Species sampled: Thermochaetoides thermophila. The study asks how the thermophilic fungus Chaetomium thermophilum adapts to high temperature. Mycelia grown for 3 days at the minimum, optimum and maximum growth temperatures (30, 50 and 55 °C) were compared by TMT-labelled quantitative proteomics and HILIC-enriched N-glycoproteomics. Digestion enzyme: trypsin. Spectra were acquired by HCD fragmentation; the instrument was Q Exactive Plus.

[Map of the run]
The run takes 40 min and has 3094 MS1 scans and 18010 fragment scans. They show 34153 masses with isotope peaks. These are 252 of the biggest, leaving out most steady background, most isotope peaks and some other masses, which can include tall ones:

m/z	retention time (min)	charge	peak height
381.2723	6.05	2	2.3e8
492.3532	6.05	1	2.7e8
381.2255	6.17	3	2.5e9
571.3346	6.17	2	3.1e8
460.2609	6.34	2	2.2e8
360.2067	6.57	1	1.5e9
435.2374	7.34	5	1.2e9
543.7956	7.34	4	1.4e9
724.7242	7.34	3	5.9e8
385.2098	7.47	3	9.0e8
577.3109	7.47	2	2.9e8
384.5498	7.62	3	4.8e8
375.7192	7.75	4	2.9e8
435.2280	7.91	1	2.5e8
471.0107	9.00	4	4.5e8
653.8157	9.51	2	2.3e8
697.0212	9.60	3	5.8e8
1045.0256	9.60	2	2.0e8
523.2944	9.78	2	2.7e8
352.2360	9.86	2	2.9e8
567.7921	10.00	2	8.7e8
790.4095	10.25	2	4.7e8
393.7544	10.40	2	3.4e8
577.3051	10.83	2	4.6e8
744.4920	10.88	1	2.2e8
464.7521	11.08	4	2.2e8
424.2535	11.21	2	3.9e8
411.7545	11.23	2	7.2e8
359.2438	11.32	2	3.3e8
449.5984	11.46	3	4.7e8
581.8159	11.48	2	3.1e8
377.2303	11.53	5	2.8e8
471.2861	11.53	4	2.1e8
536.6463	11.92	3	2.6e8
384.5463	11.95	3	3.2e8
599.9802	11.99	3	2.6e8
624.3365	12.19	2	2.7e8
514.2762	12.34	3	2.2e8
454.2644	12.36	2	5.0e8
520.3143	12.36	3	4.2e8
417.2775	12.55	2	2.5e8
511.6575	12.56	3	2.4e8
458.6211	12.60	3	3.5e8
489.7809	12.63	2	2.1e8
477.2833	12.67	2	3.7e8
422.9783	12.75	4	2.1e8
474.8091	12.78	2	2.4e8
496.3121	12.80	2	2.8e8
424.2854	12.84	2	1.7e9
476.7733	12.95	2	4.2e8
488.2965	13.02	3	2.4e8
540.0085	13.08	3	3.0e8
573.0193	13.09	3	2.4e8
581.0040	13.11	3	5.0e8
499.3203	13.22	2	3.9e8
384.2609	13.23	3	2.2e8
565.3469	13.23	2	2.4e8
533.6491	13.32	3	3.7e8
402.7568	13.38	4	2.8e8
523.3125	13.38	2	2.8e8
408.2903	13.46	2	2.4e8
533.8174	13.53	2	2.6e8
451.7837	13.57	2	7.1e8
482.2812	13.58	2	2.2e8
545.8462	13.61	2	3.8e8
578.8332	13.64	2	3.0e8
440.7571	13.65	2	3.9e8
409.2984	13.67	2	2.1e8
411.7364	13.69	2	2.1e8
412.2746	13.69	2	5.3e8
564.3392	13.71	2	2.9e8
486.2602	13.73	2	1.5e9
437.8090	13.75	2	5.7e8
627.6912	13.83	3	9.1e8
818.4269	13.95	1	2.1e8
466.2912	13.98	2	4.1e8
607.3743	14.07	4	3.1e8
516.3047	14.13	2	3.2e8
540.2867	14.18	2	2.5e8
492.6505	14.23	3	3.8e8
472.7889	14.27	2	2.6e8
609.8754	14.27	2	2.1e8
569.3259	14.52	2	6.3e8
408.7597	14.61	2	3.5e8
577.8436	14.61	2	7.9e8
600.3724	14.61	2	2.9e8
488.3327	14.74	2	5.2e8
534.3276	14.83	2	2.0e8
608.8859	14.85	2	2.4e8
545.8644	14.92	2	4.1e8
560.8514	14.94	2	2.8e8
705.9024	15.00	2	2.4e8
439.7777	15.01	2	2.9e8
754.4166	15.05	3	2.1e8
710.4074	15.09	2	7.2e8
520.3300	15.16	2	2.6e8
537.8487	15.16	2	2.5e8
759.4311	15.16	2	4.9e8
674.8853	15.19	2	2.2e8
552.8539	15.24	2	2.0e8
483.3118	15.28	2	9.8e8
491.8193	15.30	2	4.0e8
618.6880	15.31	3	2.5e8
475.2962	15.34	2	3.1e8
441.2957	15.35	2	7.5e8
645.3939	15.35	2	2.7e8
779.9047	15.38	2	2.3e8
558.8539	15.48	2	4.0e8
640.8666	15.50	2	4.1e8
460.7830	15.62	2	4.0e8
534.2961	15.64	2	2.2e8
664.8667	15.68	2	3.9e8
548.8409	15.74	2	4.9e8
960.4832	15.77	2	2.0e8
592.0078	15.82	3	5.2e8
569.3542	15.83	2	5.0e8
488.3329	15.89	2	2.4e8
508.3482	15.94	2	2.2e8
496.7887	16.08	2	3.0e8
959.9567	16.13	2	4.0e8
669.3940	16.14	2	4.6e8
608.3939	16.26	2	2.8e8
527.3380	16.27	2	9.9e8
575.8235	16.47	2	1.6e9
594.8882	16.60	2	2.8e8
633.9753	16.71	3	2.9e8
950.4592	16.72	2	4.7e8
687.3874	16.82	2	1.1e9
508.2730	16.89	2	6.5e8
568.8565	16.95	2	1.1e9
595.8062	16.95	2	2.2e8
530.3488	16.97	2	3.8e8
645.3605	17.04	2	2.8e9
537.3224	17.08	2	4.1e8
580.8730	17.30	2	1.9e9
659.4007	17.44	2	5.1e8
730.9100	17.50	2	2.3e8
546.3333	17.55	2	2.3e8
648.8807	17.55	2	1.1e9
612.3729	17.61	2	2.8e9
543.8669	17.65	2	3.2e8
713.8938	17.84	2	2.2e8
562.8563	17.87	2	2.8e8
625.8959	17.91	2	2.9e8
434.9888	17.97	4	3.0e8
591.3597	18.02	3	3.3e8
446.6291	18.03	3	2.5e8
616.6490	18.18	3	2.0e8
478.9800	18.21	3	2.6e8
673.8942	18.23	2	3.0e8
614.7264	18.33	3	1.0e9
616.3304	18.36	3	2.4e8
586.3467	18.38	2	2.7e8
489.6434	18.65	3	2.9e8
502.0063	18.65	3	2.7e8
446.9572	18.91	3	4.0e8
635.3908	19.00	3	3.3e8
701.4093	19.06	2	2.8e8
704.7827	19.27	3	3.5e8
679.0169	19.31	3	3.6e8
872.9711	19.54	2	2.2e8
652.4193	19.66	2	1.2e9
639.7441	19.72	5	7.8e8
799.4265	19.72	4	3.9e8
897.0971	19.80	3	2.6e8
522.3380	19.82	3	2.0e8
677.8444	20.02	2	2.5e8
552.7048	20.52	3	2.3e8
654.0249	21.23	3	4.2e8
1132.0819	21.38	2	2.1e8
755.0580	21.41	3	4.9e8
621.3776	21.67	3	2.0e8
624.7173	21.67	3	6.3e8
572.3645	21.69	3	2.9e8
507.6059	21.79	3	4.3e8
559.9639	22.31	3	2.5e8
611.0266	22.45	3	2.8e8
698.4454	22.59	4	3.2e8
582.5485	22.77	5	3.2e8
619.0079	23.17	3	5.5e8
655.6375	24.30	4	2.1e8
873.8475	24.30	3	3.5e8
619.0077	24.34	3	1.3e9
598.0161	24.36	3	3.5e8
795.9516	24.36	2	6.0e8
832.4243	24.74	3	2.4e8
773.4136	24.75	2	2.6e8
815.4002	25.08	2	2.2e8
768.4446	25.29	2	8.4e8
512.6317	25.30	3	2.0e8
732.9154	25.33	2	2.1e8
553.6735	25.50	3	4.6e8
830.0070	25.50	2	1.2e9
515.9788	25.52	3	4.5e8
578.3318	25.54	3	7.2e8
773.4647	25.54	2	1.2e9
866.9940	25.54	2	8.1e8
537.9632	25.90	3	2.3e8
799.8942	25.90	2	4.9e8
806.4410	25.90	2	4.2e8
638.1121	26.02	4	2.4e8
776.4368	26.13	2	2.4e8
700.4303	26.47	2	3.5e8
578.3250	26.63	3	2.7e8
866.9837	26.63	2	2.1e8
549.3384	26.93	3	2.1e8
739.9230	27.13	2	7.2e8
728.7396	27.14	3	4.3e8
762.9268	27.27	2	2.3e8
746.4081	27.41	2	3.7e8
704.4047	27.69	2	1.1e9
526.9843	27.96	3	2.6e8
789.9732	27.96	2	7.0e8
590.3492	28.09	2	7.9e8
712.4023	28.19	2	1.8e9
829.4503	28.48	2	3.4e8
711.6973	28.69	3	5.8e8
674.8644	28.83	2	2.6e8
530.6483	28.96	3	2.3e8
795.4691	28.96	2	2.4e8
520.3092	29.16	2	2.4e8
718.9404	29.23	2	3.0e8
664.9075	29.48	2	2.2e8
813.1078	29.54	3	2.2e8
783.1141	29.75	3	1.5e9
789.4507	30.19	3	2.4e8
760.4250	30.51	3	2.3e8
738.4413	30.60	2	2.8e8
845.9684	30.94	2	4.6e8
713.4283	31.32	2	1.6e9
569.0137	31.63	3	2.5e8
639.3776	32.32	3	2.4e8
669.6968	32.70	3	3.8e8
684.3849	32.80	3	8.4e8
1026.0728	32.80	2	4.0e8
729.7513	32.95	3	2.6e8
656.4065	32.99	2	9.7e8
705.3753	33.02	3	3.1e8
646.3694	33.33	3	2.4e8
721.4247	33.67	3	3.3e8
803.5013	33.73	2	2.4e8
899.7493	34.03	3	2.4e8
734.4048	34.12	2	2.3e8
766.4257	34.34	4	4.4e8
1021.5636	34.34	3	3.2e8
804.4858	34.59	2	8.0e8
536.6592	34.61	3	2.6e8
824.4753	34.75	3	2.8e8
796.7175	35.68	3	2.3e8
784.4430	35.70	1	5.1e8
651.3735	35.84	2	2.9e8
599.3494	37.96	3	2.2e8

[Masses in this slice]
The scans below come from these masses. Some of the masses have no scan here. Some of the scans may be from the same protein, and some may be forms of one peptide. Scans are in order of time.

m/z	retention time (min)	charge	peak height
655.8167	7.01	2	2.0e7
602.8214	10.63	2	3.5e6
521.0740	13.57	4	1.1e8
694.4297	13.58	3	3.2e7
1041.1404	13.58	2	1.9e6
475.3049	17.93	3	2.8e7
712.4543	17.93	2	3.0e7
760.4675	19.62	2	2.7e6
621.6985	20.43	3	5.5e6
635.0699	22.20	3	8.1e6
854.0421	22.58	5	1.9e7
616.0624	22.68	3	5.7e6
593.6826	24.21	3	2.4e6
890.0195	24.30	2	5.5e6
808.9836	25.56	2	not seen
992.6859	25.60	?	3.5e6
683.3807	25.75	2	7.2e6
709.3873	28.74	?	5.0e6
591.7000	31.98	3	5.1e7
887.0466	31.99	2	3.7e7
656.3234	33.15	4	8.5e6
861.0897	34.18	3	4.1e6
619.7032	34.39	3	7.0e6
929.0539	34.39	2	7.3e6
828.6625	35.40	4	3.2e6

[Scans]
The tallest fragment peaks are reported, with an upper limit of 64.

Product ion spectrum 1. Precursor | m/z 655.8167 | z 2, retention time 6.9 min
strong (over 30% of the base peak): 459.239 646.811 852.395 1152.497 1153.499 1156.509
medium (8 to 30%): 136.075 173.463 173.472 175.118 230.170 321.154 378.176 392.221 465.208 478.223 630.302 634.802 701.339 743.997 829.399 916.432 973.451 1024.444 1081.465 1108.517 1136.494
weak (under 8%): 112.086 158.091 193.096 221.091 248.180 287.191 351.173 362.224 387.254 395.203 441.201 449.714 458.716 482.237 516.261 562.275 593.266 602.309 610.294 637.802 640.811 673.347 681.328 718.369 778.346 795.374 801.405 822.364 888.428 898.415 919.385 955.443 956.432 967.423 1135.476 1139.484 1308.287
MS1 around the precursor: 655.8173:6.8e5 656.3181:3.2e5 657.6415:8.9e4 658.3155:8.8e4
Suggested sequence: [TMT6plex]-GGDGNAQSGYR
Assignment confidence: 99%
Lower-ranked matches: none close
Annotation:
| m/z | ion |
|---|---|
| 852.395 | y8 |
| 459.239 | b3 |
| 646.811 | p-H2O(2+) |
| 175.118 | y1 |
| 829.399 | b7 |
| 630.302 | b5 |
| 701.339 | b6 |
| 230.170 | intact tag |
| 973.451 | b9 |
| 136.075 | imm Y |
| 321.154 | y2-NH3 |
| 465.208 | y4-NH3 |
| 916.432 | b8 |
| 1024.444 | y10 |
| 378.176 | y3-NH3 |
| 516.261 | b4 |
| 673.347 | a6 |
| 158.091 | y1-NH3 |
| 681.328 | y6 |
| 610.294 | y5 |
| 956.432 | b9-NH3 |
| 801.405 | a7 |
| 482.237 | y4 |
| 602.309 | a5 |
| 287.191 | b1 |
| 395.203 | y3 |
| 967.423 | y9 |
| 112.086 | imm R-NH3 |
| 955.443 | b9-H2O |
| 898.415 | b8-H2O |
| 778.346 | y7-NH3 |
| 193.096 | GY-CO internal |
| 221.091 | GY internal |
| 593.266 | y5-NH3 |
| 795.374 | y7 |

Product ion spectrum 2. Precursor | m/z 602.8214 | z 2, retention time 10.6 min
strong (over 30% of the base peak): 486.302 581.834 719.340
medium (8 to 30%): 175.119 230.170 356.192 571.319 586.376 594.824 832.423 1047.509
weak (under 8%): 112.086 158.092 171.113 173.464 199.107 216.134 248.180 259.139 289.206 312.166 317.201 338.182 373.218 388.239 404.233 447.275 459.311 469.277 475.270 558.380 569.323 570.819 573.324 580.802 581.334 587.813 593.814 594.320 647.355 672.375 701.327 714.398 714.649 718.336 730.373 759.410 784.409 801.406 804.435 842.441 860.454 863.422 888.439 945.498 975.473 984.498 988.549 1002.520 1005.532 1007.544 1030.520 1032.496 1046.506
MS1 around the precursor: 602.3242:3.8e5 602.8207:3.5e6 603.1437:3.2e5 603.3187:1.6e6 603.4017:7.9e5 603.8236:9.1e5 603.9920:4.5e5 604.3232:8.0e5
Suggested sequence: [TMT6plex]-SSAEDLPTR
Assignment confidence: 99%
Lower-ranked matches: none close
Annotation:
| m/z | ion |
|---|---|
| 719.340 | b5 |
| 486.302 | y4 |
| 832.423 | b6 |
| 175.119 | y1 |
| 230.170 | intact tag |
| 356.192 | y3-NH3 |
| 594.320 | p-H2O(2+) M+1 |
| 373.218 | y3 |
| 593.814 | p-H2O(2+) |
| 888.439 | y8 |
| 317.201 | b1 |
| 1030.520 | b8 |
| 199.107 | PT internal |
| 475.270 | b3 |
| 404.233 | b2 |
| 801.406 | y7 |
| 158.092 | y1-NH3 |
| 171.113 | PT-CO internal |
| 469.277 | y4-NH3 |
| 289.206 | a1 |
| 701.327 | b5-H2O |
| 259.139 | y2-NH3 |
| 447.275 | a3 |
| 730.373 | y6 |
| 112.086 | imm R-NH3 |

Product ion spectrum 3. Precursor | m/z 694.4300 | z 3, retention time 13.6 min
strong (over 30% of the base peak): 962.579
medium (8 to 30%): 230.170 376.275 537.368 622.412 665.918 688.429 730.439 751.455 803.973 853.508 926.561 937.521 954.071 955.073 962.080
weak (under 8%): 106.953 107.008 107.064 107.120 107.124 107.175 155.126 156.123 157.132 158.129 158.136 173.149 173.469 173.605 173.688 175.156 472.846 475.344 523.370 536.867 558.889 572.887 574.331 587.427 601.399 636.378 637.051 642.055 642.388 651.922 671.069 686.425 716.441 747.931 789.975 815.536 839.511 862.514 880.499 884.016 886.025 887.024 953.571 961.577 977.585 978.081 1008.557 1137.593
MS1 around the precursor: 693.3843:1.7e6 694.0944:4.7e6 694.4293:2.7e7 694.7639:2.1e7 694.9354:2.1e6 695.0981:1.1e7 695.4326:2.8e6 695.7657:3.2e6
Suggested sequence: [TMT6plex]-K[TMT6plex]K[TMT6plex]EAGEEFVK[TMT6plex]
Assignment confidence: 99%
Lower-ranked matches: none close
Annotation:
| m/z | ion |
|---|---|
| 230.170 | intact tag |
| 730.439 | b7(2+) |
| 376.275 | y1 |
| 803.973 | b8(2+) |
| 537.368 | b3(2+) |
| 665.918 | b6(2+) |
| 853.508 | b9(2+) |
| 622.412 | y3 |
| 688.429 | p-H2O(3+) |
| 751.455 | y4 |
| 937.521 | y6 |
| 1008.557 | y7 |
| 572.887 | b4(2+) |
| 475.344 | y2 |
| 747.931 | y9(2+) |
| 601.399 | b5(2+) |
| 587.427 | b1 |
| 472.846 | b2(2+) |
| 1137.593 | y8 |
| 880.499 | y5 |

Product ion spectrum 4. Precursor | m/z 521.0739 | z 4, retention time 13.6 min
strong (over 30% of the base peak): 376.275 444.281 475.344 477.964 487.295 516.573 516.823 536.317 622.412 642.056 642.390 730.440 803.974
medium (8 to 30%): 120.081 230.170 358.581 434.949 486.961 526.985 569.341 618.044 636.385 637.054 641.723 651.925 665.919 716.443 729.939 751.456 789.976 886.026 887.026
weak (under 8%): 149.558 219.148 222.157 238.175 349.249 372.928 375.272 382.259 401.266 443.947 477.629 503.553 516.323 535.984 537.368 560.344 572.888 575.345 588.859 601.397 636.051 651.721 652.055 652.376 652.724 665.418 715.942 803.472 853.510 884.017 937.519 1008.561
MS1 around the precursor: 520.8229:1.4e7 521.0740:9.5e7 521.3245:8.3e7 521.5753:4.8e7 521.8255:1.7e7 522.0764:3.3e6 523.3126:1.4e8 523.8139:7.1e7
Same neutral mass as scan 3, in a different charge state and at about the same time. Recurring here: scan 3's b8(2+), b9(2+), y1, y2, y3, y4, y6 and y7.
Suggested sequence: [TMT6plex]-K[TMT6plex]K[TMT6plex]EAGEEFVK[TMT6plex]
Assignment confidence: 99%
Lower-ranked matches: none close
Annotation:
| m/z | ion |
|---|---|
| 376.275 | y1 |
| 487.295 | b7(3+) |
| 475.344 | y2 |
| 730.440 | b7(2+) |
| 536.317 | b8(3+) |
| 516.573 | p-H2O(4+) |
| 444.281 | b6(3+) |
| 622.412 | y3 |
| 516.823 | p-NH3(4+) |
| 803.974 | b8(2+) |
| 120.081 | imm F |
| 665.919 | b6(2+) |
| 230.170 | intact tag |
| 569.341 | b9(3+) |
| 358.581 | b3(3+) |
| 751.456 | y4 |
| 401.266 | b5(3+) |
| 601.397 | b5(2+) |
| 853.510 | b9(2+) |
| 382.259 | b4(3+) |
| 238.175 | y2(2+) |
| 937.519 | y6 |
| 537.368 | b3(2+) |
| 572.888 | b4(2+) |
| 1008.561 | y7 |

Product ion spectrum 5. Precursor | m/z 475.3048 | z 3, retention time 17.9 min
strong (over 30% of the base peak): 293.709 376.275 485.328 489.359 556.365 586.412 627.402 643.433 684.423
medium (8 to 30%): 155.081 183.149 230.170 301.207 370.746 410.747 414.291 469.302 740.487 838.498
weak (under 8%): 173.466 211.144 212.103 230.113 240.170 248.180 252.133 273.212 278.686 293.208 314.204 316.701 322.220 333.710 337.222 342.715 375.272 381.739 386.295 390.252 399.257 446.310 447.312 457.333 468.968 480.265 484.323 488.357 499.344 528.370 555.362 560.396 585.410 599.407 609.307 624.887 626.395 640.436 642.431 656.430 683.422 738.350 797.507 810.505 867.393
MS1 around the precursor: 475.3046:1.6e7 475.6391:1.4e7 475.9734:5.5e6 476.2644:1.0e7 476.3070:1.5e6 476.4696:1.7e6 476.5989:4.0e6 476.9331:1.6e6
Suggested sequence: [TMT6plex]-AIAAAGPGPIK[TMT6plex]
Assignment confidence: 99%
Lower-ranked matches: none close
Annotation:
| m/z | ion |
|---|---|
| 684.423 | b6 |
| 556.365 | b4 |
| 376.275 | y1 |
| 643.433 | y4 |
| 586.412 | y3 |
| 627.402 | b5 |
| 485.328 | b3 |
| 489.359 | y2 |
| 293.709 | y3(2+) |
| 414.291 | b2 |
| 155.081 | GP internal |
| 183.149 | PI-CO internal |
| 370.746 | y5(2+) |
| 469.302 | p-H2O(3+) |
| 301.207 | b1 |
| 230.170 | intact tag |
| 838.498 | b8 |
| 740.487 | y5 |
| 212.103 | GPG internal |
| 528.370 | a4 |
| 599.407 | a5 |
| 386.295 | a2 |
| 322.220 | y4(2+) |
| 273.212 | a1 |
| 211.144 | PI internal |
| 457.333 | a3 |
| 797.507 | y6 |
| 656.430 | a6 |
| 399.257 | y6(2+) |
| 252.133 | PGP internal |
| 810.505 | a8 |
Another precursor seems to contribute: [TMT6plex]-SYEEELAK[TMT6plex] [z=3] - y2 447.312, b2 480.265, y3 560.396, b3 609.307, b4 738.350, b5 867.393

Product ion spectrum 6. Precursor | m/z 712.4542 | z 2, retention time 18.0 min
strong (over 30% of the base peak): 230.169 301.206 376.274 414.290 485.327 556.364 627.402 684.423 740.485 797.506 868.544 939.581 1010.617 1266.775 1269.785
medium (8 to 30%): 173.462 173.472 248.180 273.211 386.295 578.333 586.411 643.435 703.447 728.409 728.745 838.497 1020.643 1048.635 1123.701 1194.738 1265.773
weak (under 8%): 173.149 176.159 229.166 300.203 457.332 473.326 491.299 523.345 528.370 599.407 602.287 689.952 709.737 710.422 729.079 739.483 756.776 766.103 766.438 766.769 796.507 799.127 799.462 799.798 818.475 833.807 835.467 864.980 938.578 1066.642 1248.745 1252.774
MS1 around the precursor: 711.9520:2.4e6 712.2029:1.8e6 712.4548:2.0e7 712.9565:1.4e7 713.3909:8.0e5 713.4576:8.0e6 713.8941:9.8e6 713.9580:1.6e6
The same neutral mass as scan 5, in a different charge state and at about the same time. The peaks in common include that scan's b5, b6, b8, y1, y3, y4, y5 and y6.
Suggested sequence: [TMT6plex]-AIAAAGPGPIK[TMT6plex]
Assignment confidence: 99%
Lower-ranked matches: none close
Annotation:
| m/z | ion |
|---|---|
| 797.506 | y6 |
| 740.485 | y5 |
| 556.364 | b4 |
| 627.402 | b5 |
| 376.274 | y1 |
| 485.327 | b3 |
| 301.206 | b1 |
| 684.423 | b6 |
| 414.290 | b2 |
| 230.169 | intact tag |
| 868.544 | y7 |
| 1010.617 | y9 |
| 939.581 | y8 |
| 586.411 | y3 |
| 1123.701 | y10 |
| 838.497 | b8 |
| 273.211 | a1 |
| 386.295 | a2 |
| 1048.635 | b10 |
| 643.435 | y4 |
| 703.447 | p-H2O(2+) |
| 1020.643 | a10 |
| 528.370 | a4 |
| 457.332 | a3 |
| 599.407 | a5 |

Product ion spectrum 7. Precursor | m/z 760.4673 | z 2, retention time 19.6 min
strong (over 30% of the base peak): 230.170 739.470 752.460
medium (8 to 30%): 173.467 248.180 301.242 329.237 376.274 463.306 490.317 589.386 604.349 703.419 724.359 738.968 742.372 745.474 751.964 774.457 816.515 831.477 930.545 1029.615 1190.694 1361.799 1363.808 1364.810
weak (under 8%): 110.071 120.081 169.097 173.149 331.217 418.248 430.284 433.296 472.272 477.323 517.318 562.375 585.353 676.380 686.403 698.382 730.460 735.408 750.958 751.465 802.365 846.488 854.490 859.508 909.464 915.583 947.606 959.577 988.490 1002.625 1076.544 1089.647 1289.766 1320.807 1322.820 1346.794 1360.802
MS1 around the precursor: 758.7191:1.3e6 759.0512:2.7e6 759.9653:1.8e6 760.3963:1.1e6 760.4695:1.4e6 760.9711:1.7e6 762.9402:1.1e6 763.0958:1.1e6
Suggested sequence: [TMT6plex]-VTSSVAGVVGGK[TMT6plex] via the M+1 peak
Assignment confidence: 99%
Lower-ranked matches: none close
Annotation:
| m/z | ion |
|---|---|
| 230.170 | intact tag |
| 376.274 | y1 |
| 1190.694 | y11 |
| 816.515 | y7 |
| 490.317 | y3 |
| 329.237 | b1 |
| 745.474 | y6 |
| 930.545 | b8 |
| 589.386 | y4 |
| 703.419 | b5 |
| 604.349 | b4 |
| 831.477 | b7 |
| 774.457 | b6 |
| 301.242 | a1 |
| 1029.615 | b9 |
| 430.284 | b2 |
| 915.583 | y8 |
| 433.296 | y2 |
| 1089.647 | y10 |
| 751.465 | p-H2O(2+) M+1 |
| 517.318 | b3 |
| 1002.625 | y9 |
| 750.958 | p-H2O(2+) |

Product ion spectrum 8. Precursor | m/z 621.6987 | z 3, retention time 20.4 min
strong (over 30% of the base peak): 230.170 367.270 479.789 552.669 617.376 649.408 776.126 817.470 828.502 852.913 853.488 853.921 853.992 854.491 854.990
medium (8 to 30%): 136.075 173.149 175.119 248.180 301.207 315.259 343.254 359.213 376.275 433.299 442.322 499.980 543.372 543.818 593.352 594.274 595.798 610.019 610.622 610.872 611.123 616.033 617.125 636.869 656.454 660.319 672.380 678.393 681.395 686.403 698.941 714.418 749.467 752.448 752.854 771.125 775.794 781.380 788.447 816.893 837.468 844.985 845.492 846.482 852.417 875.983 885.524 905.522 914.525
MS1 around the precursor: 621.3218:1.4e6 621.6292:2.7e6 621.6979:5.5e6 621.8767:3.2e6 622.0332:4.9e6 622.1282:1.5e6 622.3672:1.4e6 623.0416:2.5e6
Suggested sequence: [TMT6plex]-AQK[TMT6plex]D[Carbamidomethyl]QVSVFGLR
Assignment confidence: 40%
Lower-ranked matches: none close
Annotation:
| m/z | ion |
|---|---|
| 230.170 | intact tag |
| 479.789 | b4(2+) |
| 788.447 | b10(2+) |
| 175.119 | y1 |
| 905.522 | y8 |
| 686.403 | b8(2+) |
| 636.869 | b7(2+) |
| 543.818 | b5(2+) |
| 678.393 | y6 |
| 301.207 | b1 |
| 845.492 | b11(2+) M+1 |
| 844.985 | b11(2+) |
| 593.352 | b6(2+) |

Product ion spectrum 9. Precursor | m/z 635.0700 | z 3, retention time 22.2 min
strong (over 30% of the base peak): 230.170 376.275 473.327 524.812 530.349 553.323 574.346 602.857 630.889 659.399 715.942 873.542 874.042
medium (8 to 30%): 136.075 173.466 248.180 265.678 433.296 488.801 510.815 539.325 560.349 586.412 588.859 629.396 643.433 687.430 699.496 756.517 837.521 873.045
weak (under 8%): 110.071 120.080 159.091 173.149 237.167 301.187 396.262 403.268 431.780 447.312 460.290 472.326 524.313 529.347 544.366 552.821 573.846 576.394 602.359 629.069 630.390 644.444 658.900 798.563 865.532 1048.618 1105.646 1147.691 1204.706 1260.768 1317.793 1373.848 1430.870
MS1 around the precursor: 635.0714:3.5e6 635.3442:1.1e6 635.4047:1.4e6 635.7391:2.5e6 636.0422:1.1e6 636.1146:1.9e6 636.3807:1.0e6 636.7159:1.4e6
Suggested sequence: [TMT6plex]-K[TMT6plex]FANE[Carbamidomethyl]VILPK[TMT6plex]
Assignment confidence: 55%
Lower-ranked matches: none close
Annotation:
| m/z | ion |
|---|---|
| 473.327 | y2 |
| 602.857 | b6(2+) |
| 553.323 | b5(2+) |
| 659.399 | b7(2+) |
| 230.170 | intact tag |
| 376.275 | y1 |
| 715.942 | b8(2+) |
| 586.412 | y3 |
| 699.496 | y4 |
| 629.396 | p-NH3(3+) |
| 798.563 | y5 |
| 460.290 | b4(2+) |
| 1317.793 | b7 |
| 1204.706 | b6 |
| 1105.646 | b5 |
| 237.167 | y2(2+) |
| 403.268 | b3(2+) |
| 120.080 | imm F |
| 629.069 | p-H2O(3+) |
| 1430.870 | b8 |

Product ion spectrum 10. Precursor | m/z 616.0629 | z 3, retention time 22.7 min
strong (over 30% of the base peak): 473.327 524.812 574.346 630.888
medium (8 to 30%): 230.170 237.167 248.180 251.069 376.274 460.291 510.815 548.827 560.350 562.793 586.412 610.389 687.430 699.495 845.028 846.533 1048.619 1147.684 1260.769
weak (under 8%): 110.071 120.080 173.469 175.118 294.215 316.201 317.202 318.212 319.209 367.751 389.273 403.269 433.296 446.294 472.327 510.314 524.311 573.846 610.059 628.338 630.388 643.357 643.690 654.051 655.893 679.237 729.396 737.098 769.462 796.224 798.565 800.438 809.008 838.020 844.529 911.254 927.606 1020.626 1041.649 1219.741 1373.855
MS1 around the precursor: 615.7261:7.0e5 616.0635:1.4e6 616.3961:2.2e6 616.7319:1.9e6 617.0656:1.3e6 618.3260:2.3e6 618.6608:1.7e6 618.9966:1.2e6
Suggested sequence: [TMT6plex]-K[TMT6plex]FANEVILPK[TMT6plex]
Assignment confidence: 99%
Lower-ranked matches: none close
Annotation:
| m/z | ion |
|---|---|
| 473.327 | y2 |
| 574.346 | b6(2+) |
| 524.812 | b5(2+) |
| 630.888 | b7(2+) |
| 586.412 | y3 |
| 699.495 | y4 |
| 687.430 | b8(2+) |
| 376.274 | y1 |
| 230.170 | intact tag |
| 610.389 | p-NH3(3+) |
| 1147.684 | b6 |
| 1048.619 | b5 |
| 1260.769 | b7 |
| 237.167 | y2(2+) |
| 460.291 | b4(2+) |
| 1373.855 | b8 |
| 798.565 | y5 |
| 403.269 | b3(2+) |
| 120.080 | imm F |
| 610.059 | p-H2O(3+) |
| 367.751 | b2(2+) |
| 294.215 | b1(2+) |
| 1041.649 | y7 |
| 1020.626 | a5 |
| 927.606 | y6 |

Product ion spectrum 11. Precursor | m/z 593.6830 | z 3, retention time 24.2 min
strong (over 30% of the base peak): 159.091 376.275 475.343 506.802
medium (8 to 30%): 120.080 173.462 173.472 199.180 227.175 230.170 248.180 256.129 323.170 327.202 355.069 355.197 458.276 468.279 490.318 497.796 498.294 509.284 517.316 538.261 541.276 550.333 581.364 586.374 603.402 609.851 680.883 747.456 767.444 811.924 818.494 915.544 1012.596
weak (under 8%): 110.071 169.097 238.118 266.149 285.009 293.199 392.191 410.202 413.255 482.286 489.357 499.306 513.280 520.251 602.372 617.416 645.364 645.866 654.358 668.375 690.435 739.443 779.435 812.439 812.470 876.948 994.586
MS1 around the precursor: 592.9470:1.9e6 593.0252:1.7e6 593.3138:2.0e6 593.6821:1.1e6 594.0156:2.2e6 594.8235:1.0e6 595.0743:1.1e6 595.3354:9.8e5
Suggested sequence: IIWPTGVPPAGSQVK[TMT6plex]
Assignment confidence: 99%
Lower-ranked matches: none close
Annotation:
| m/z | ion |
|---|---|
| 376.275 | y1 |
| 506.802 | y8(2+) |
| 475.343 | y2 |
| 159.091 | imm W |
| 1012.596 | y8 |
| 767.444 | b7 |
| 915.544 | y7 |
| 230.170 | intact tag |
| 747.456 | y5 |
| 355.197 | PTGV internal |
| 458.276 | y7(2+) |
| 603.402 | y3 |
| 199.180 | a2 |
| 256.129 | PTG internal |
| 227.175 | b2 |
| 498.294 | y8-NH3(2+) |
| 818.494 | y6 |
| 538.261 | PPAGSQ internal |
| 586.374 | y3-NH3 |
| 497.796 | y8-H2O(2+) |
| 323.170 | PPAG internal |
| 668.375 | b6 |
| 266.149 | PPA internal |
| 690.435 | y4 |
| 410.202 | PPAGS internal |
| 238.118 | PTG-H2O internal |
| 994.586 | y8-H2O |
| 169.097 | PA internal |
| 739.443 | a7 |
| 413.255 | b3 |

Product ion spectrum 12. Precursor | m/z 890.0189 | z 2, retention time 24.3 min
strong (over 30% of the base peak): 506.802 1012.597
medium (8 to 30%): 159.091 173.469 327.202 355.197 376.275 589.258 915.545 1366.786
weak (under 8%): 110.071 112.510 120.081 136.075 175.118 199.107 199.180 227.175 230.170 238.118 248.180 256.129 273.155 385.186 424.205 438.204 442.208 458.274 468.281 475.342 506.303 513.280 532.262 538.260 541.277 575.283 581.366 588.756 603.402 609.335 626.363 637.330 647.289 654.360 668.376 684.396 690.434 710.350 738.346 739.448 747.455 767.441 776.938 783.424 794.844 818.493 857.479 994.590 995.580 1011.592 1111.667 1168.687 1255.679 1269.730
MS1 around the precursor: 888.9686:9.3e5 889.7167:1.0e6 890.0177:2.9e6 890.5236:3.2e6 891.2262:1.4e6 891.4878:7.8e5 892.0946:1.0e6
The same neutral mass as scan 11, in a different charge state and at about the same time. Shared peaks include that scan's y3, y4, y5, y6, y7, y7(2+), y8 and y8(2+).
Suggested sequence: IIWPTGVPPAGSQVK[TMT6plex]
Assignment confidence: 99%
Lower-ranked matches: none close
Annotation:
| m/z | ion |
|---|---|
| 1012.597 | y8 |
| 506.802 | y8(2+) |
| 159.091 | imm W |
| 915.545 | y7 |
| 355.197 | PTGV internal |
| 1366.786 | y12 |
| 376.275 | y1 |
| 747.455 | y5 |
| 230.170 | intact tag |
| 256.129 | PTG internal |
| 458.274 | y7(2+) |
| 818.493 | y6 |
| 227.175 | b2 |
| 1168.687 | y10 |
| 199.180 | a2 |
| 199.107 | PT internal |
| 475.342 | y2 |
| 739.448 | a7 |
| 994.590 | y8-H2O |
| 238.118 | PTG-H2O internal |
| 1111.667 | y9 |
| 767.441 | b7 |
| 690.434 | y4 |
| 538.260 | PPAGSQ internal |
| 385.186 | WPT internal |
| 603.402 | y3 |
| 442.208 | WPTG internal |
| 1269.730 | y11 |
| 668.376 | b6 |
| 626.363 | y11-H2O(2+) |
| 776.938 | y13(2+) |

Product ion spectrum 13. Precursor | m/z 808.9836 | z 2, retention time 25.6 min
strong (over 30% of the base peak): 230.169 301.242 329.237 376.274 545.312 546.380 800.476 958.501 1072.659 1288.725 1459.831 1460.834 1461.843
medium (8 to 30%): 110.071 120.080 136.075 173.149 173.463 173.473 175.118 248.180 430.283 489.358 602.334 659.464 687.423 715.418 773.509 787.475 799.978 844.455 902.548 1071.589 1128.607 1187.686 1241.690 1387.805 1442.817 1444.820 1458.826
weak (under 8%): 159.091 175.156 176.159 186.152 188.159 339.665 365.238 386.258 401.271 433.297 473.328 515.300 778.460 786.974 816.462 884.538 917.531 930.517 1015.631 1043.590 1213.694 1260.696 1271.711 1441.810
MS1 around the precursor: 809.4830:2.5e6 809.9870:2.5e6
Suggested sequence: [TMT6plex]-VTDGIENLGIK[TMT6plex]
Assignment confidence: 99%
Lower-ranked matches: none close
Annotation:
| m/z | ion |
|---|---|
| 230.169 | intact tag |
| 545.312 | b3 |
| 376.274 | y1 |
| 1072.659 | y8 |
| 546.380 | y3 |
| 329.237 | b1 |
| 1288.725 | y10 |
| 800.476 | p-NH3(2+) |
| 301.242 | a1 |
| 958.501 | b7 |
| 715.418 | b5 |
| 1128.607 | b9 |
| 1071.589 | b8 |
| 799.978 | p-H2O(2+) |
| 773.509 | y5 |
| 902.548 | y6 |
| 844.455 | b6 |
| 1241.690 | b10 |
| 602.334 | b4 |
| 659.464 | y4 |
| 1187.686 | y9 |
| 489.358 | y2 |
| 430.283 | b2 |
| 687.423 | a5 |
| 1043.590 | a8 |
| 1015.631 | y7 |
| 816.462 | a6 |
| 1213.694 | a10 |
| 884.538 | y6-H2O |
| 1271.711 | y10-NH3 |

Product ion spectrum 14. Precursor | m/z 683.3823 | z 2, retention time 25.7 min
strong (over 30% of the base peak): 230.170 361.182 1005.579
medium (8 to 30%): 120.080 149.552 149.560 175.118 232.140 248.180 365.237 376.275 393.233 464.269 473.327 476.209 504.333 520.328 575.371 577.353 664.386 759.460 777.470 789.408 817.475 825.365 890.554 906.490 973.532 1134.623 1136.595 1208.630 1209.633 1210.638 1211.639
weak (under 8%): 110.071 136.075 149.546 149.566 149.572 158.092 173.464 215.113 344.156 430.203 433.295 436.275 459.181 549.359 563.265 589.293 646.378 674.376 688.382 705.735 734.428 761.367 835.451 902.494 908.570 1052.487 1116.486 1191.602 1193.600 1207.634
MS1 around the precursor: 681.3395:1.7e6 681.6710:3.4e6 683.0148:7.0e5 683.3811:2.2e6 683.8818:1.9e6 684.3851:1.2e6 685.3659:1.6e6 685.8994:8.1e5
Suggested sequence: [TMT6plex]-YAISLLN[Deamidated]EGR
Assignment confidence: 99%
Lower-ranked matches: none close
Annotation:
| m/z | ion |
|---|---|
| 361.182 | y3 |
| 1005.579 | b7 |
| 230.170 | intact tag |
| 232.140 | y2 |
| 476.209 | y4 |
| 664.386 | b4 |
| 777.470 | b5 |
| 464.269 | b2 |
| 890.554 | b6 |
| 175.118 | y1 |
| 577.353 | b3 |
| 393.233 | b1 |
| 973.532 | y9 |
| 759.460 | b5-H2O |
| 365.237 | a1 |
| 789.408 | y7 |
| 1134.623 | b8 |
| 158.092 | y1-NH3 |
| 136.075 | imm Y |
| 674.376 | p-H2O(2+) |
| 902.494 | y8 |
| 459.181 | y4-NH3 |
| 646.378 | b4-H2O |
| 215.113 | y2-NH3 |
| 549.359 | a3 |
| 344.156 | y3-NH3 |
| 589.293 | y5 |
| 436.275 | a2 |

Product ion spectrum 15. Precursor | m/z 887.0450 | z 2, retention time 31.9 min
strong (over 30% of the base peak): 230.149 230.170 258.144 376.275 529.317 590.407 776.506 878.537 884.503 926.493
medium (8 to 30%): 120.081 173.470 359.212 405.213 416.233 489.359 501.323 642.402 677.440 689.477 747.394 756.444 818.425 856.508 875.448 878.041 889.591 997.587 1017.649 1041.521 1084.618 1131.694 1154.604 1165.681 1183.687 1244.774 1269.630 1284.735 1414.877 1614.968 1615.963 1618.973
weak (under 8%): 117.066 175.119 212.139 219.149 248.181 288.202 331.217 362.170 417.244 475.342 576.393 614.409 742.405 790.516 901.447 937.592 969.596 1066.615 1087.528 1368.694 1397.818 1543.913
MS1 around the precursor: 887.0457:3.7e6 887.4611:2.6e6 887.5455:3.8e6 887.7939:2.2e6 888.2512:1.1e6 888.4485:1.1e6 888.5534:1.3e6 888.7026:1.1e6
Suggested sequence: [TMT6plex]-EGLLNQLSVTLK[TMT6plex]
Assignment confidence: 99%
Lower-ranked matches: none close
Annotation:
| m/z | ion |
|---|---|
| 376.275 | y1 |
| 878.537 | p-NH3(2+) |
| 230.170 | intact tag |
| 590.407 | y3 |
| 529.317 | b3 |
| 776.506 | y5 |
| 884.503 | b6 |
| 642.402 | b4 |
| 1131.694 | y8 |
| 889.591 | y6 |
| 997.587 | b7 |
| 756.444 | b5 |
| 359.212 | b1 |
| 878.041 | p-H2O(2+) |
| 489.359 | y2 |
| 1084.618 | b8 |
| 501.323 | a3 |
| 1244.774 | y9 |
| 416.233 | b2 |
| 1183.687 | b9 |
| 1017.649 | y7 |
| 1284.735 | b10 |
| 689.477 | y4 |
| 1165.681 | b9-H2O |
| 1414.877 | y11 |
| 856.508 | a6 |
| 331.217 | a1 |
| 614.409 | a4 |
| 1066.615 | b8-H2O |
| 1397.818 | b11 |
| 969.596 | a7 |

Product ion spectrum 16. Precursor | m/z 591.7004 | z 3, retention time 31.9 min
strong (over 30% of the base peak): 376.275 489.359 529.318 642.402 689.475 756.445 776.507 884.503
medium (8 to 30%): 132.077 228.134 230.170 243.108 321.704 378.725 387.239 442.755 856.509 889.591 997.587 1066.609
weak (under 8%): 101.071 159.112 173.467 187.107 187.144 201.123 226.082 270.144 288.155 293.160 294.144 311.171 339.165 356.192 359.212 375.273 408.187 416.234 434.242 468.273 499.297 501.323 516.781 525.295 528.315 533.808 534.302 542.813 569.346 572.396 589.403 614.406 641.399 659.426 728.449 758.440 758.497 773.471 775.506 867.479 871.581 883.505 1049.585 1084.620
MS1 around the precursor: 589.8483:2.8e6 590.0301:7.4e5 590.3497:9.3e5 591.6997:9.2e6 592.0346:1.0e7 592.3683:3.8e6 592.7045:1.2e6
The same neutral mass as scan 15, at another charge and at about the same time. The peaks in common include scan 15's b6, b7, b8, y1, y2, y4, y5 and y6.
Suggested sequence: [TMT6plex]-EGLLNQLSVTLK[TMT6plex]
Assignment confidence: 99%
Lower-ranked matches: none close
Annotation:
| m/z | ion |
|---|---|
| 776.507 | y5 |
| 529.318 | b3 |
| 642.402 | b4 |
| 376.275 | y1 |
| 884.503 | b6 |
| 489.359 | y2 |
| 756.445 | b5 |
| 689.475 | y4 |
| 1066.609 | b8-H2O |
| 243.108 | NQ internal |
| 889.591 | y6 |
| 997.587 | b7 |
| 230.170 | intact tag |
| 856.509 | a6 |
| 228.134 | LN internal |
| 501.323 | a3 |
| 416.234 | b2 |
| 1084.620 | b8 |
| 159.112 | SV-CO internal |
| 201.123 | LS internal |
| 867.479 | b6-NH3 |
| 758.497 | y5-H2O |
| 288.155 | SVT internal |
| 614.406 | a4 |
| 270.144 | SVT-H2O internal |
| 572.396 | y3-H2O |
| 187.107 | SV internal |
| 101.071 | imm Q |
| 728.449 | a5 |
| 359.212 | b1 |
| 356.192 | LNQ internal |
| 871.581 | y6-H2O |

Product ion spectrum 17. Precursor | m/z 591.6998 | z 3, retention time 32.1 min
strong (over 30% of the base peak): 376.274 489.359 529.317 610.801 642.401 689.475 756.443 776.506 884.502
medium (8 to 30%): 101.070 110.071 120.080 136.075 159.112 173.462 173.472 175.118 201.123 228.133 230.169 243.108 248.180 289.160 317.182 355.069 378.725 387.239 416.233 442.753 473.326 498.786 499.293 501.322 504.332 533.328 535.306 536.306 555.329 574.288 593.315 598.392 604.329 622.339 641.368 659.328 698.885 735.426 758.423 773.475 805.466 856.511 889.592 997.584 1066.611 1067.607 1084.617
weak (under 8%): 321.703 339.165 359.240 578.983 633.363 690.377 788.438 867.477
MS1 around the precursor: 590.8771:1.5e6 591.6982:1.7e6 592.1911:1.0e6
The same precursor as scan 16 and at about the same time. Recurring here: that scan's b6, b7, b8, y1, y2, y4, y5 and y6.
Suggested sequence: [TMT6plex]-EGLLNQLSVTLK[TMT6plex]
Assignment confidence: 99%
Lower-ranked matches: none close
Annotation:
| m/z | ion |
|---|---|
| 376.274 | y1 |
| 529.317 | b3 |
| 776.506 | y5 |
| 642.401 | b4 |
| 884.502 | b6 |
| 489.359 | y2 |
| 756.443 | b5 |
| 689.475 | y4 |
| 230.169 | intact tag |
| 1067.607 | b8-H2O M+1 |
| 1066.611 | b8-H2O |
| 856.511 | a6 |
| 243.108 | NQ internal |
| 889.592 | y6 |
| 201.123 | LS internal |
| 501.322 | a3 |
| 997.584 | b7 |
| 228.133 | LN internal |
| 101.070 | imm Q |
| 1084.617 | b8 |
| 416.233 | b2 |
| 867.477 | b6-NH3 |

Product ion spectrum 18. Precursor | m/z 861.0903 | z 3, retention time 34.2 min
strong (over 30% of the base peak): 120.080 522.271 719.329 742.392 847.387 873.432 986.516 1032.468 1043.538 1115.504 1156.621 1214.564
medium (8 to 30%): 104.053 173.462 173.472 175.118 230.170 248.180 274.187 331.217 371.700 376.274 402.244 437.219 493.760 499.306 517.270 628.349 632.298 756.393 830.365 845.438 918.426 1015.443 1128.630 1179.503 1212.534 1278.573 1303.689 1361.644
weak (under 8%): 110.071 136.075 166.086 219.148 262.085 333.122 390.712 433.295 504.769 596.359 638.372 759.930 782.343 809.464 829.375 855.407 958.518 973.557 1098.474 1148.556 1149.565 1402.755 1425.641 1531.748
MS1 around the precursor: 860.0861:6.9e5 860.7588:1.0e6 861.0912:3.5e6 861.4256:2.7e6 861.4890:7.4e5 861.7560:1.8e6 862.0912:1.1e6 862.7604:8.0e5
Suggested sequence: [TMT6plex]-TPAENMIGLFVM[Oxidation]NAQSDDQVR
Assignment confidence: 99%
Lower-ranked matches: none close
Annotation:
| m/z | ion |
|---|---|
| 742.392 | b5 |
| 873.432 | b6 |
| 1043.538 | b8 |
| 1032.468 | y9 |
| 1156.621 | b9 |
| 120.080 | imm F |
| 719.329 | y6 |
| 847.387 | y7 |
| 986.516 | b7 |
| 1115.504 | y10-CH4SO |
| 918.426 | y8 |
| 1179.503 | y10 |
| 230.170 | intact tag |
| 402.244 | y3 |
| 104.053 | imm M |
| 517.270 | y4 |
| 628.349 | b4 |
| 175.118 | y1 |
| 1303.689 | b10 |
| 830.365 | y7-NH3 |
| 331.217 | b1 |
| 1361.644 | y12-CH4SO |
| 845.438 | a6 |
| 632.298 | y5 |
| 1278.573 | y11 |
| 1015.443 | y9-NH3 |
| 1128.630 | a9 |
| 499.306 | b3 |
| 274.187 | y2 |
| 262.085 | M[Oxidation]N internal |
| 1531.748 | y14-CH4SO |
| 855.407 | p-NH3(3+) |
| 829.375 | y7-H2O |
| 1425.641 | y12 |
| 1402.755 | b11 |
| 333.122 | M[Oxidation]NA internal |
| 958.518 | a7 |

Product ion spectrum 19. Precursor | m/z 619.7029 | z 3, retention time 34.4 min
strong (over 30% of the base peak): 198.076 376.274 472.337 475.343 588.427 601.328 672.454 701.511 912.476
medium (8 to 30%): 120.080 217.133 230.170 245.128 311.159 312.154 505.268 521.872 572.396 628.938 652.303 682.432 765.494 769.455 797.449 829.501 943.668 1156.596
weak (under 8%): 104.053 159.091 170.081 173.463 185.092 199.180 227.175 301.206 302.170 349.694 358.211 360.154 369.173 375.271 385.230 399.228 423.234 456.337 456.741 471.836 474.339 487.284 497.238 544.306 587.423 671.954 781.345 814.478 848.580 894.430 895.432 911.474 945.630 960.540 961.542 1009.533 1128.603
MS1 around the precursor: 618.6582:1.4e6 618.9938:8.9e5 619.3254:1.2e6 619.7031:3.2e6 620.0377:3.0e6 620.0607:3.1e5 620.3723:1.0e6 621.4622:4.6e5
Suggested sequence: [TMT6plex]-AWGGPVDPFILVK[TMT6plex]
Assignment confidence: 99%
Lower-ranked matches: none close
Annotation:
| m/z | ion |
|---|---|
| 912.476 | b7 |
| 588.427 | y3 |
| 475.343 | y2 |
| 376.274 | y1 |
| 601.328 | b4 |
| 701.511 | y4 |
| 1156.596 | b9 |
| 797.449 | b6 |
| 217.133 | PF-CO internal |
| 245.128 | PF internal |
| 120.080 | imm F |
| 230.170 | intact tag |
| 769.455 | a6 |
| 312.154 | PVD internal |
| 848.580 | y5 |
| 544.306 | b3 |
| 945.630 | y6 |
| 358.211 | PFI internal |
| 487.284 | b2 |
| 159.091 | imm W |
| 1128.603 | a9 |
| 301.206 | b1 |
| 360.154 | DPF internal |
| 227.175 | IL internal |
| 199.180 | IL-CO internal |
| 1009.533 | b8 |
| 369.173 | GPVD internal |

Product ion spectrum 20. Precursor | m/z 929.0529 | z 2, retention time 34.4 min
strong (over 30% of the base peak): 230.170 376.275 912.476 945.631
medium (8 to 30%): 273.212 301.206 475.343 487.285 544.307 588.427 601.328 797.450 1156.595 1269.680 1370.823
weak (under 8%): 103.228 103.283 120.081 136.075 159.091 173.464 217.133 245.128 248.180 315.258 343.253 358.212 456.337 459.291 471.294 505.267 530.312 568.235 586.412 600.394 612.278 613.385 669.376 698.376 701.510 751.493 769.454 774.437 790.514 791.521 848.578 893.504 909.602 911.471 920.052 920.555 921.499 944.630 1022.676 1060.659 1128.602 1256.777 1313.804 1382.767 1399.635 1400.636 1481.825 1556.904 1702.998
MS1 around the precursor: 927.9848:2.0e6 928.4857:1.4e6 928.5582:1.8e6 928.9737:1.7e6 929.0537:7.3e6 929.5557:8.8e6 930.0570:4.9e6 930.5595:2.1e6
The same neutral mass as scan 19, at another charge and at about the same time. Shared peaks include scan 19's b7, b9, y1, y2, y3, y4, y5 and y6.
Suggested sequence: [TMT6plex]-AWGGPVDPFILVK[TMT6plex]
Assignment confidence: 99%
Lower-ranked matches: none close
Annotation:
| m/z | ion |
|---|---|
| 912.476 | b7 |
| 945.631 | y6 |
| 376.275 | y1 |
| 230.170 | intact tag |
| 588.427 | y3 |
| 301.206 | b1 |
| 475.343 | y2 |
| 601.328 | b4 |
| 487.285 | b2 |
| 544.307 | b3 |
| 1156.595 | b9 |
| 797.450 | b6 |
| 1370.823 | y11 |
| 273.212 | a1 |
| 1269.680 | b10 |
| 1060.659 | y7 |
| 769.454 | a6 |
| 1382.767 | b11 |
| 701.510 | y4 |
| 459.291 | a2 |
| 1256.777 | y9 |
| 358.212 | PFI internal |
| 245.128 | PF internal |
| 1313.804 | y10 |
| 120.081 | imm F |
| 920.555 | p-H2O(2+) M+1 |
| 1481.825 | b12 |
| 471.294 | PFIL internal |
| 1556.904 | y12 |
| 159.091 | imm W |
| 920.052 | p-H2O(2+) |
| 848.578 | y5 |
| 1128.602 | a9 |
| 217.133 | PF-CO internal |
| 698.376 | b5 |

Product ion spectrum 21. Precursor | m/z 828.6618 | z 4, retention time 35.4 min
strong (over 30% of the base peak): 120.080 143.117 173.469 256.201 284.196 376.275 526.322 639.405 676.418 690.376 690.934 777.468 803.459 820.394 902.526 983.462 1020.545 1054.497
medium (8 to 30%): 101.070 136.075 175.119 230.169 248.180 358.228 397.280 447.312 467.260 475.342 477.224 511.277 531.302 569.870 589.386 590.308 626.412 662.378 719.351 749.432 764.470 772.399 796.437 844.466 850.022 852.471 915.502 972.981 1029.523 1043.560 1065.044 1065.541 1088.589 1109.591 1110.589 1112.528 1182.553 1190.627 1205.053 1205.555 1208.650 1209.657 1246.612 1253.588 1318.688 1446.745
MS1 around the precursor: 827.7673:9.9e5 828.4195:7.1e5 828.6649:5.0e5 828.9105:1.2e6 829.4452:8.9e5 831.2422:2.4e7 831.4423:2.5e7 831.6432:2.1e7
Suggested sequence: [TMT6plex]-QFGQLVGEFQGMQHQIAQAYTEIC[Carbamidomethyl]AAR via the M+1 peak
Assignment confidence: 99%
Lower-ranked matches: none close
Annotation:
| m/z | ion |
|---|---|
| 690.376 | b4 |
| 803.459 | b5 |
| 120.080 | imm F |
| 820.394 | y7 |
| 1054.497 | y9 |
| 902.526 | b6 |
| 983.462 | y8 |
| 972.981 | b15(2+) |
| 719.351 | y6 |
| 136.075 | imm Y |
| 1205.555 | y21(2+) M+1 |
| 590.308 | y5 |
| 477.224 | y4 |
| 1253.588 | y11 |
| 175.119 | y1 |
| 1029.523 | b16(2+) |
| 230.169 | intact tag |
| 1065.541 | b17(2+) M+1 |
| 1088.589 | b8 |
| 1205.053 | y21(2+) |
| 662.378 | a4 |
| 1182.553 | y10 |
| 1065.044 | b17(2+) |
| 101.070 | imm Q |
| 358.228 | b1 |

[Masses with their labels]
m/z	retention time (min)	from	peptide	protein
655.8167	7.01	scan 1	[TMT6plex]-GGDGNAQSGYR	DUF2433 domain-containing protein (G0S8V0)
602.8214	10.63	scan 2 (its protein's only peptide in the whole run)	[TMT6plex]-SSAEDLPTR	Putative fkbp12-associated protein (G0SCC8) (rests on one peptide)
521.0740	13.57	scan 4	[TMT6plex]-K[TMT6plex]K[TMT6plex]EAGEEFVK[TMT6plex]	Short/branched chain specific acyl-CoA dehydrogenase, mitochondrial (G0S7P9)
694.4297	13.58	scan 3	[TMT6plex]-K[TMT6plex]K[TMT6plex]EAGEEFVK[TMT6plex]	Short/branched chain specific acyl-CoA dehydrogenase, mitochondrial (G0S7P9)
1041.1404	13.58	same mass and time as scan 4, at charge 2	[TMT6plex]-K[TMT6plex]K[TMT6plex]EAGEEFVK[TMT6plex]	Short/branched chain specific acyl-CoA dehydrogenase, mitochondrial (G0S7P9)
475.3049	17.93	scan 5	[TMT6plex]-AIAAAGPGPIK[TMT6plex]	DUF2433 domain-containing protein (G0S8V0)
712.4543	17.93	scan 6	[TMT6plex]-AIAAAGPGPIK[TMT6plex]	DUF2433 domain-containing protein (G0S8V0)
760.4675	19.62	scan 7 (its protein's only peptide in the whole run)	[TMT6plex]-VTSSVAGVVGGK[TMT6plex] via the M+1 peak	WW domain-containing protein (G0SBJ9) (rests on one peptide)
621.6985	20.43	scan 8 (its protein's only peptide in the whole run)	[TMT6plex]-AQK[TMT6plex]D[Carbamidomethyl]QVSVFGLR (only a guess)	CTHT_0041970.2, if the peptide is right (rests on one peptide)
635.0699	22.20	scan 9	[TMT6plex]-K[TMT6plex]FANE[Carbamidomethyl]VILPK[TMT6plex] (uncertain)	Short/branched chain specific acyl-CoA dehydrogenase, mitochondrial (G0S7P9), if the peptide is right
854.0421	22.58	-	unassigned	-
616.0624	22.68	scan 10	[TMT6plex]-K[TMT6plex]FANEVILPK[TMT6plex]	Short/branched chain specific acyl-CoA dehydrogenase, mitochondrial (G0S7P9)
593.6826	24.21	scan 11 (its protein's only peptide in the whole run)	IIWPTGVPPAGSQVK[TMT6plex]	Bys1 family protein (G0S763) (rests on one peptide)
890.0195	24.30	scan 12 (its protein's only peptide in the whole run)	IIWPTGVPPAGSQVK[TMT6plex]	Bys1 family protein (G0S763) (rests on one peptide)
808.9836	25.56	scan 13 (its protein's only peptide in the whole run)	[TMT6plex]-VTDGIENLGIK[TMT6plex]	Protein kinase domain-containing protein (G0SE77) (rests on one peptide)
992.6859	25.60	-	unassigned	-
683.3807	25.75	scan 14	[TMT6plex]-YAISLLN[Deamidated]EGR	Short/branched chain specific acyl-CoA dehydrogenase, mitochondrial (G0S7P9)
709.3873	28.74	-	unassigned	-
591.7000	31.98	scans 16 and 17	[TMT6plex]-EGLLNQLSVTLK[TMT6plex]	DUF2433 domain-containing protein (G0S8V0)
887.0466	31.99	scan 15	[TMT6plex]-EGLLNQLSVTLK[TMT6plex]	DUF2433 domain-containing protein (G0S8V0)
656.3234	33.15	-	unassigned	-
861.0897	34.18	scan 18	[TMT6plex]-TPAENMIGLFVM[Oxidation]NAQSDDQVR	DUF2433 domain-containing protein (G0S8V0)
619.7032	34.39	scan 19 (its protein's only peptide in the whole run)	[TMT6plex]-AWGGPVDPFILVK[TMT6plex]	Membrane protein (Ptm1)-like protein (G0SFH1) (rests on one peptide)
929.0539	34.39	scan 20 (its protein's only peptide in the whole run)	[TMT6plex]-AWGGPVDPFILVK[TMT6plex]	Membrane protein (Ptm1)-like protein (G0SFH1) (rests on one peptide)
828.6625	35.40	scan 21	[TMT6plex]-QFGQLVGEFQGMQHQIAQAYTEIC[Carbamidomethyl]AAR via the M+1 peak	Short/branched chain specific acyl-CoA dehydrogenase, mitochondrial (G0S7P9)

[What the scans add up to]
- Scans 1, 5, 6, 15, 16, 17 and 18: 4 peptides of DUF2433 domain-containing protein (CTHT_0043510, G0S8V0, Chaetomium thermophilum). These scans cover residues 209-219, 356-367, 634-654 and 741-751 of its 803 residues.
- Scans 3, 4, 10, 14 and 21: 4 peptides of Short/branched chain specific acyl-CoA dehydrogenase, mitochondrial (CTHT_0037110, G0S7P9, Chaetomium thermophilum). These scans cover residues 71-80, 286-295, 323-349 and 358-367 of its 436 residues. Scan 9 may belong here too.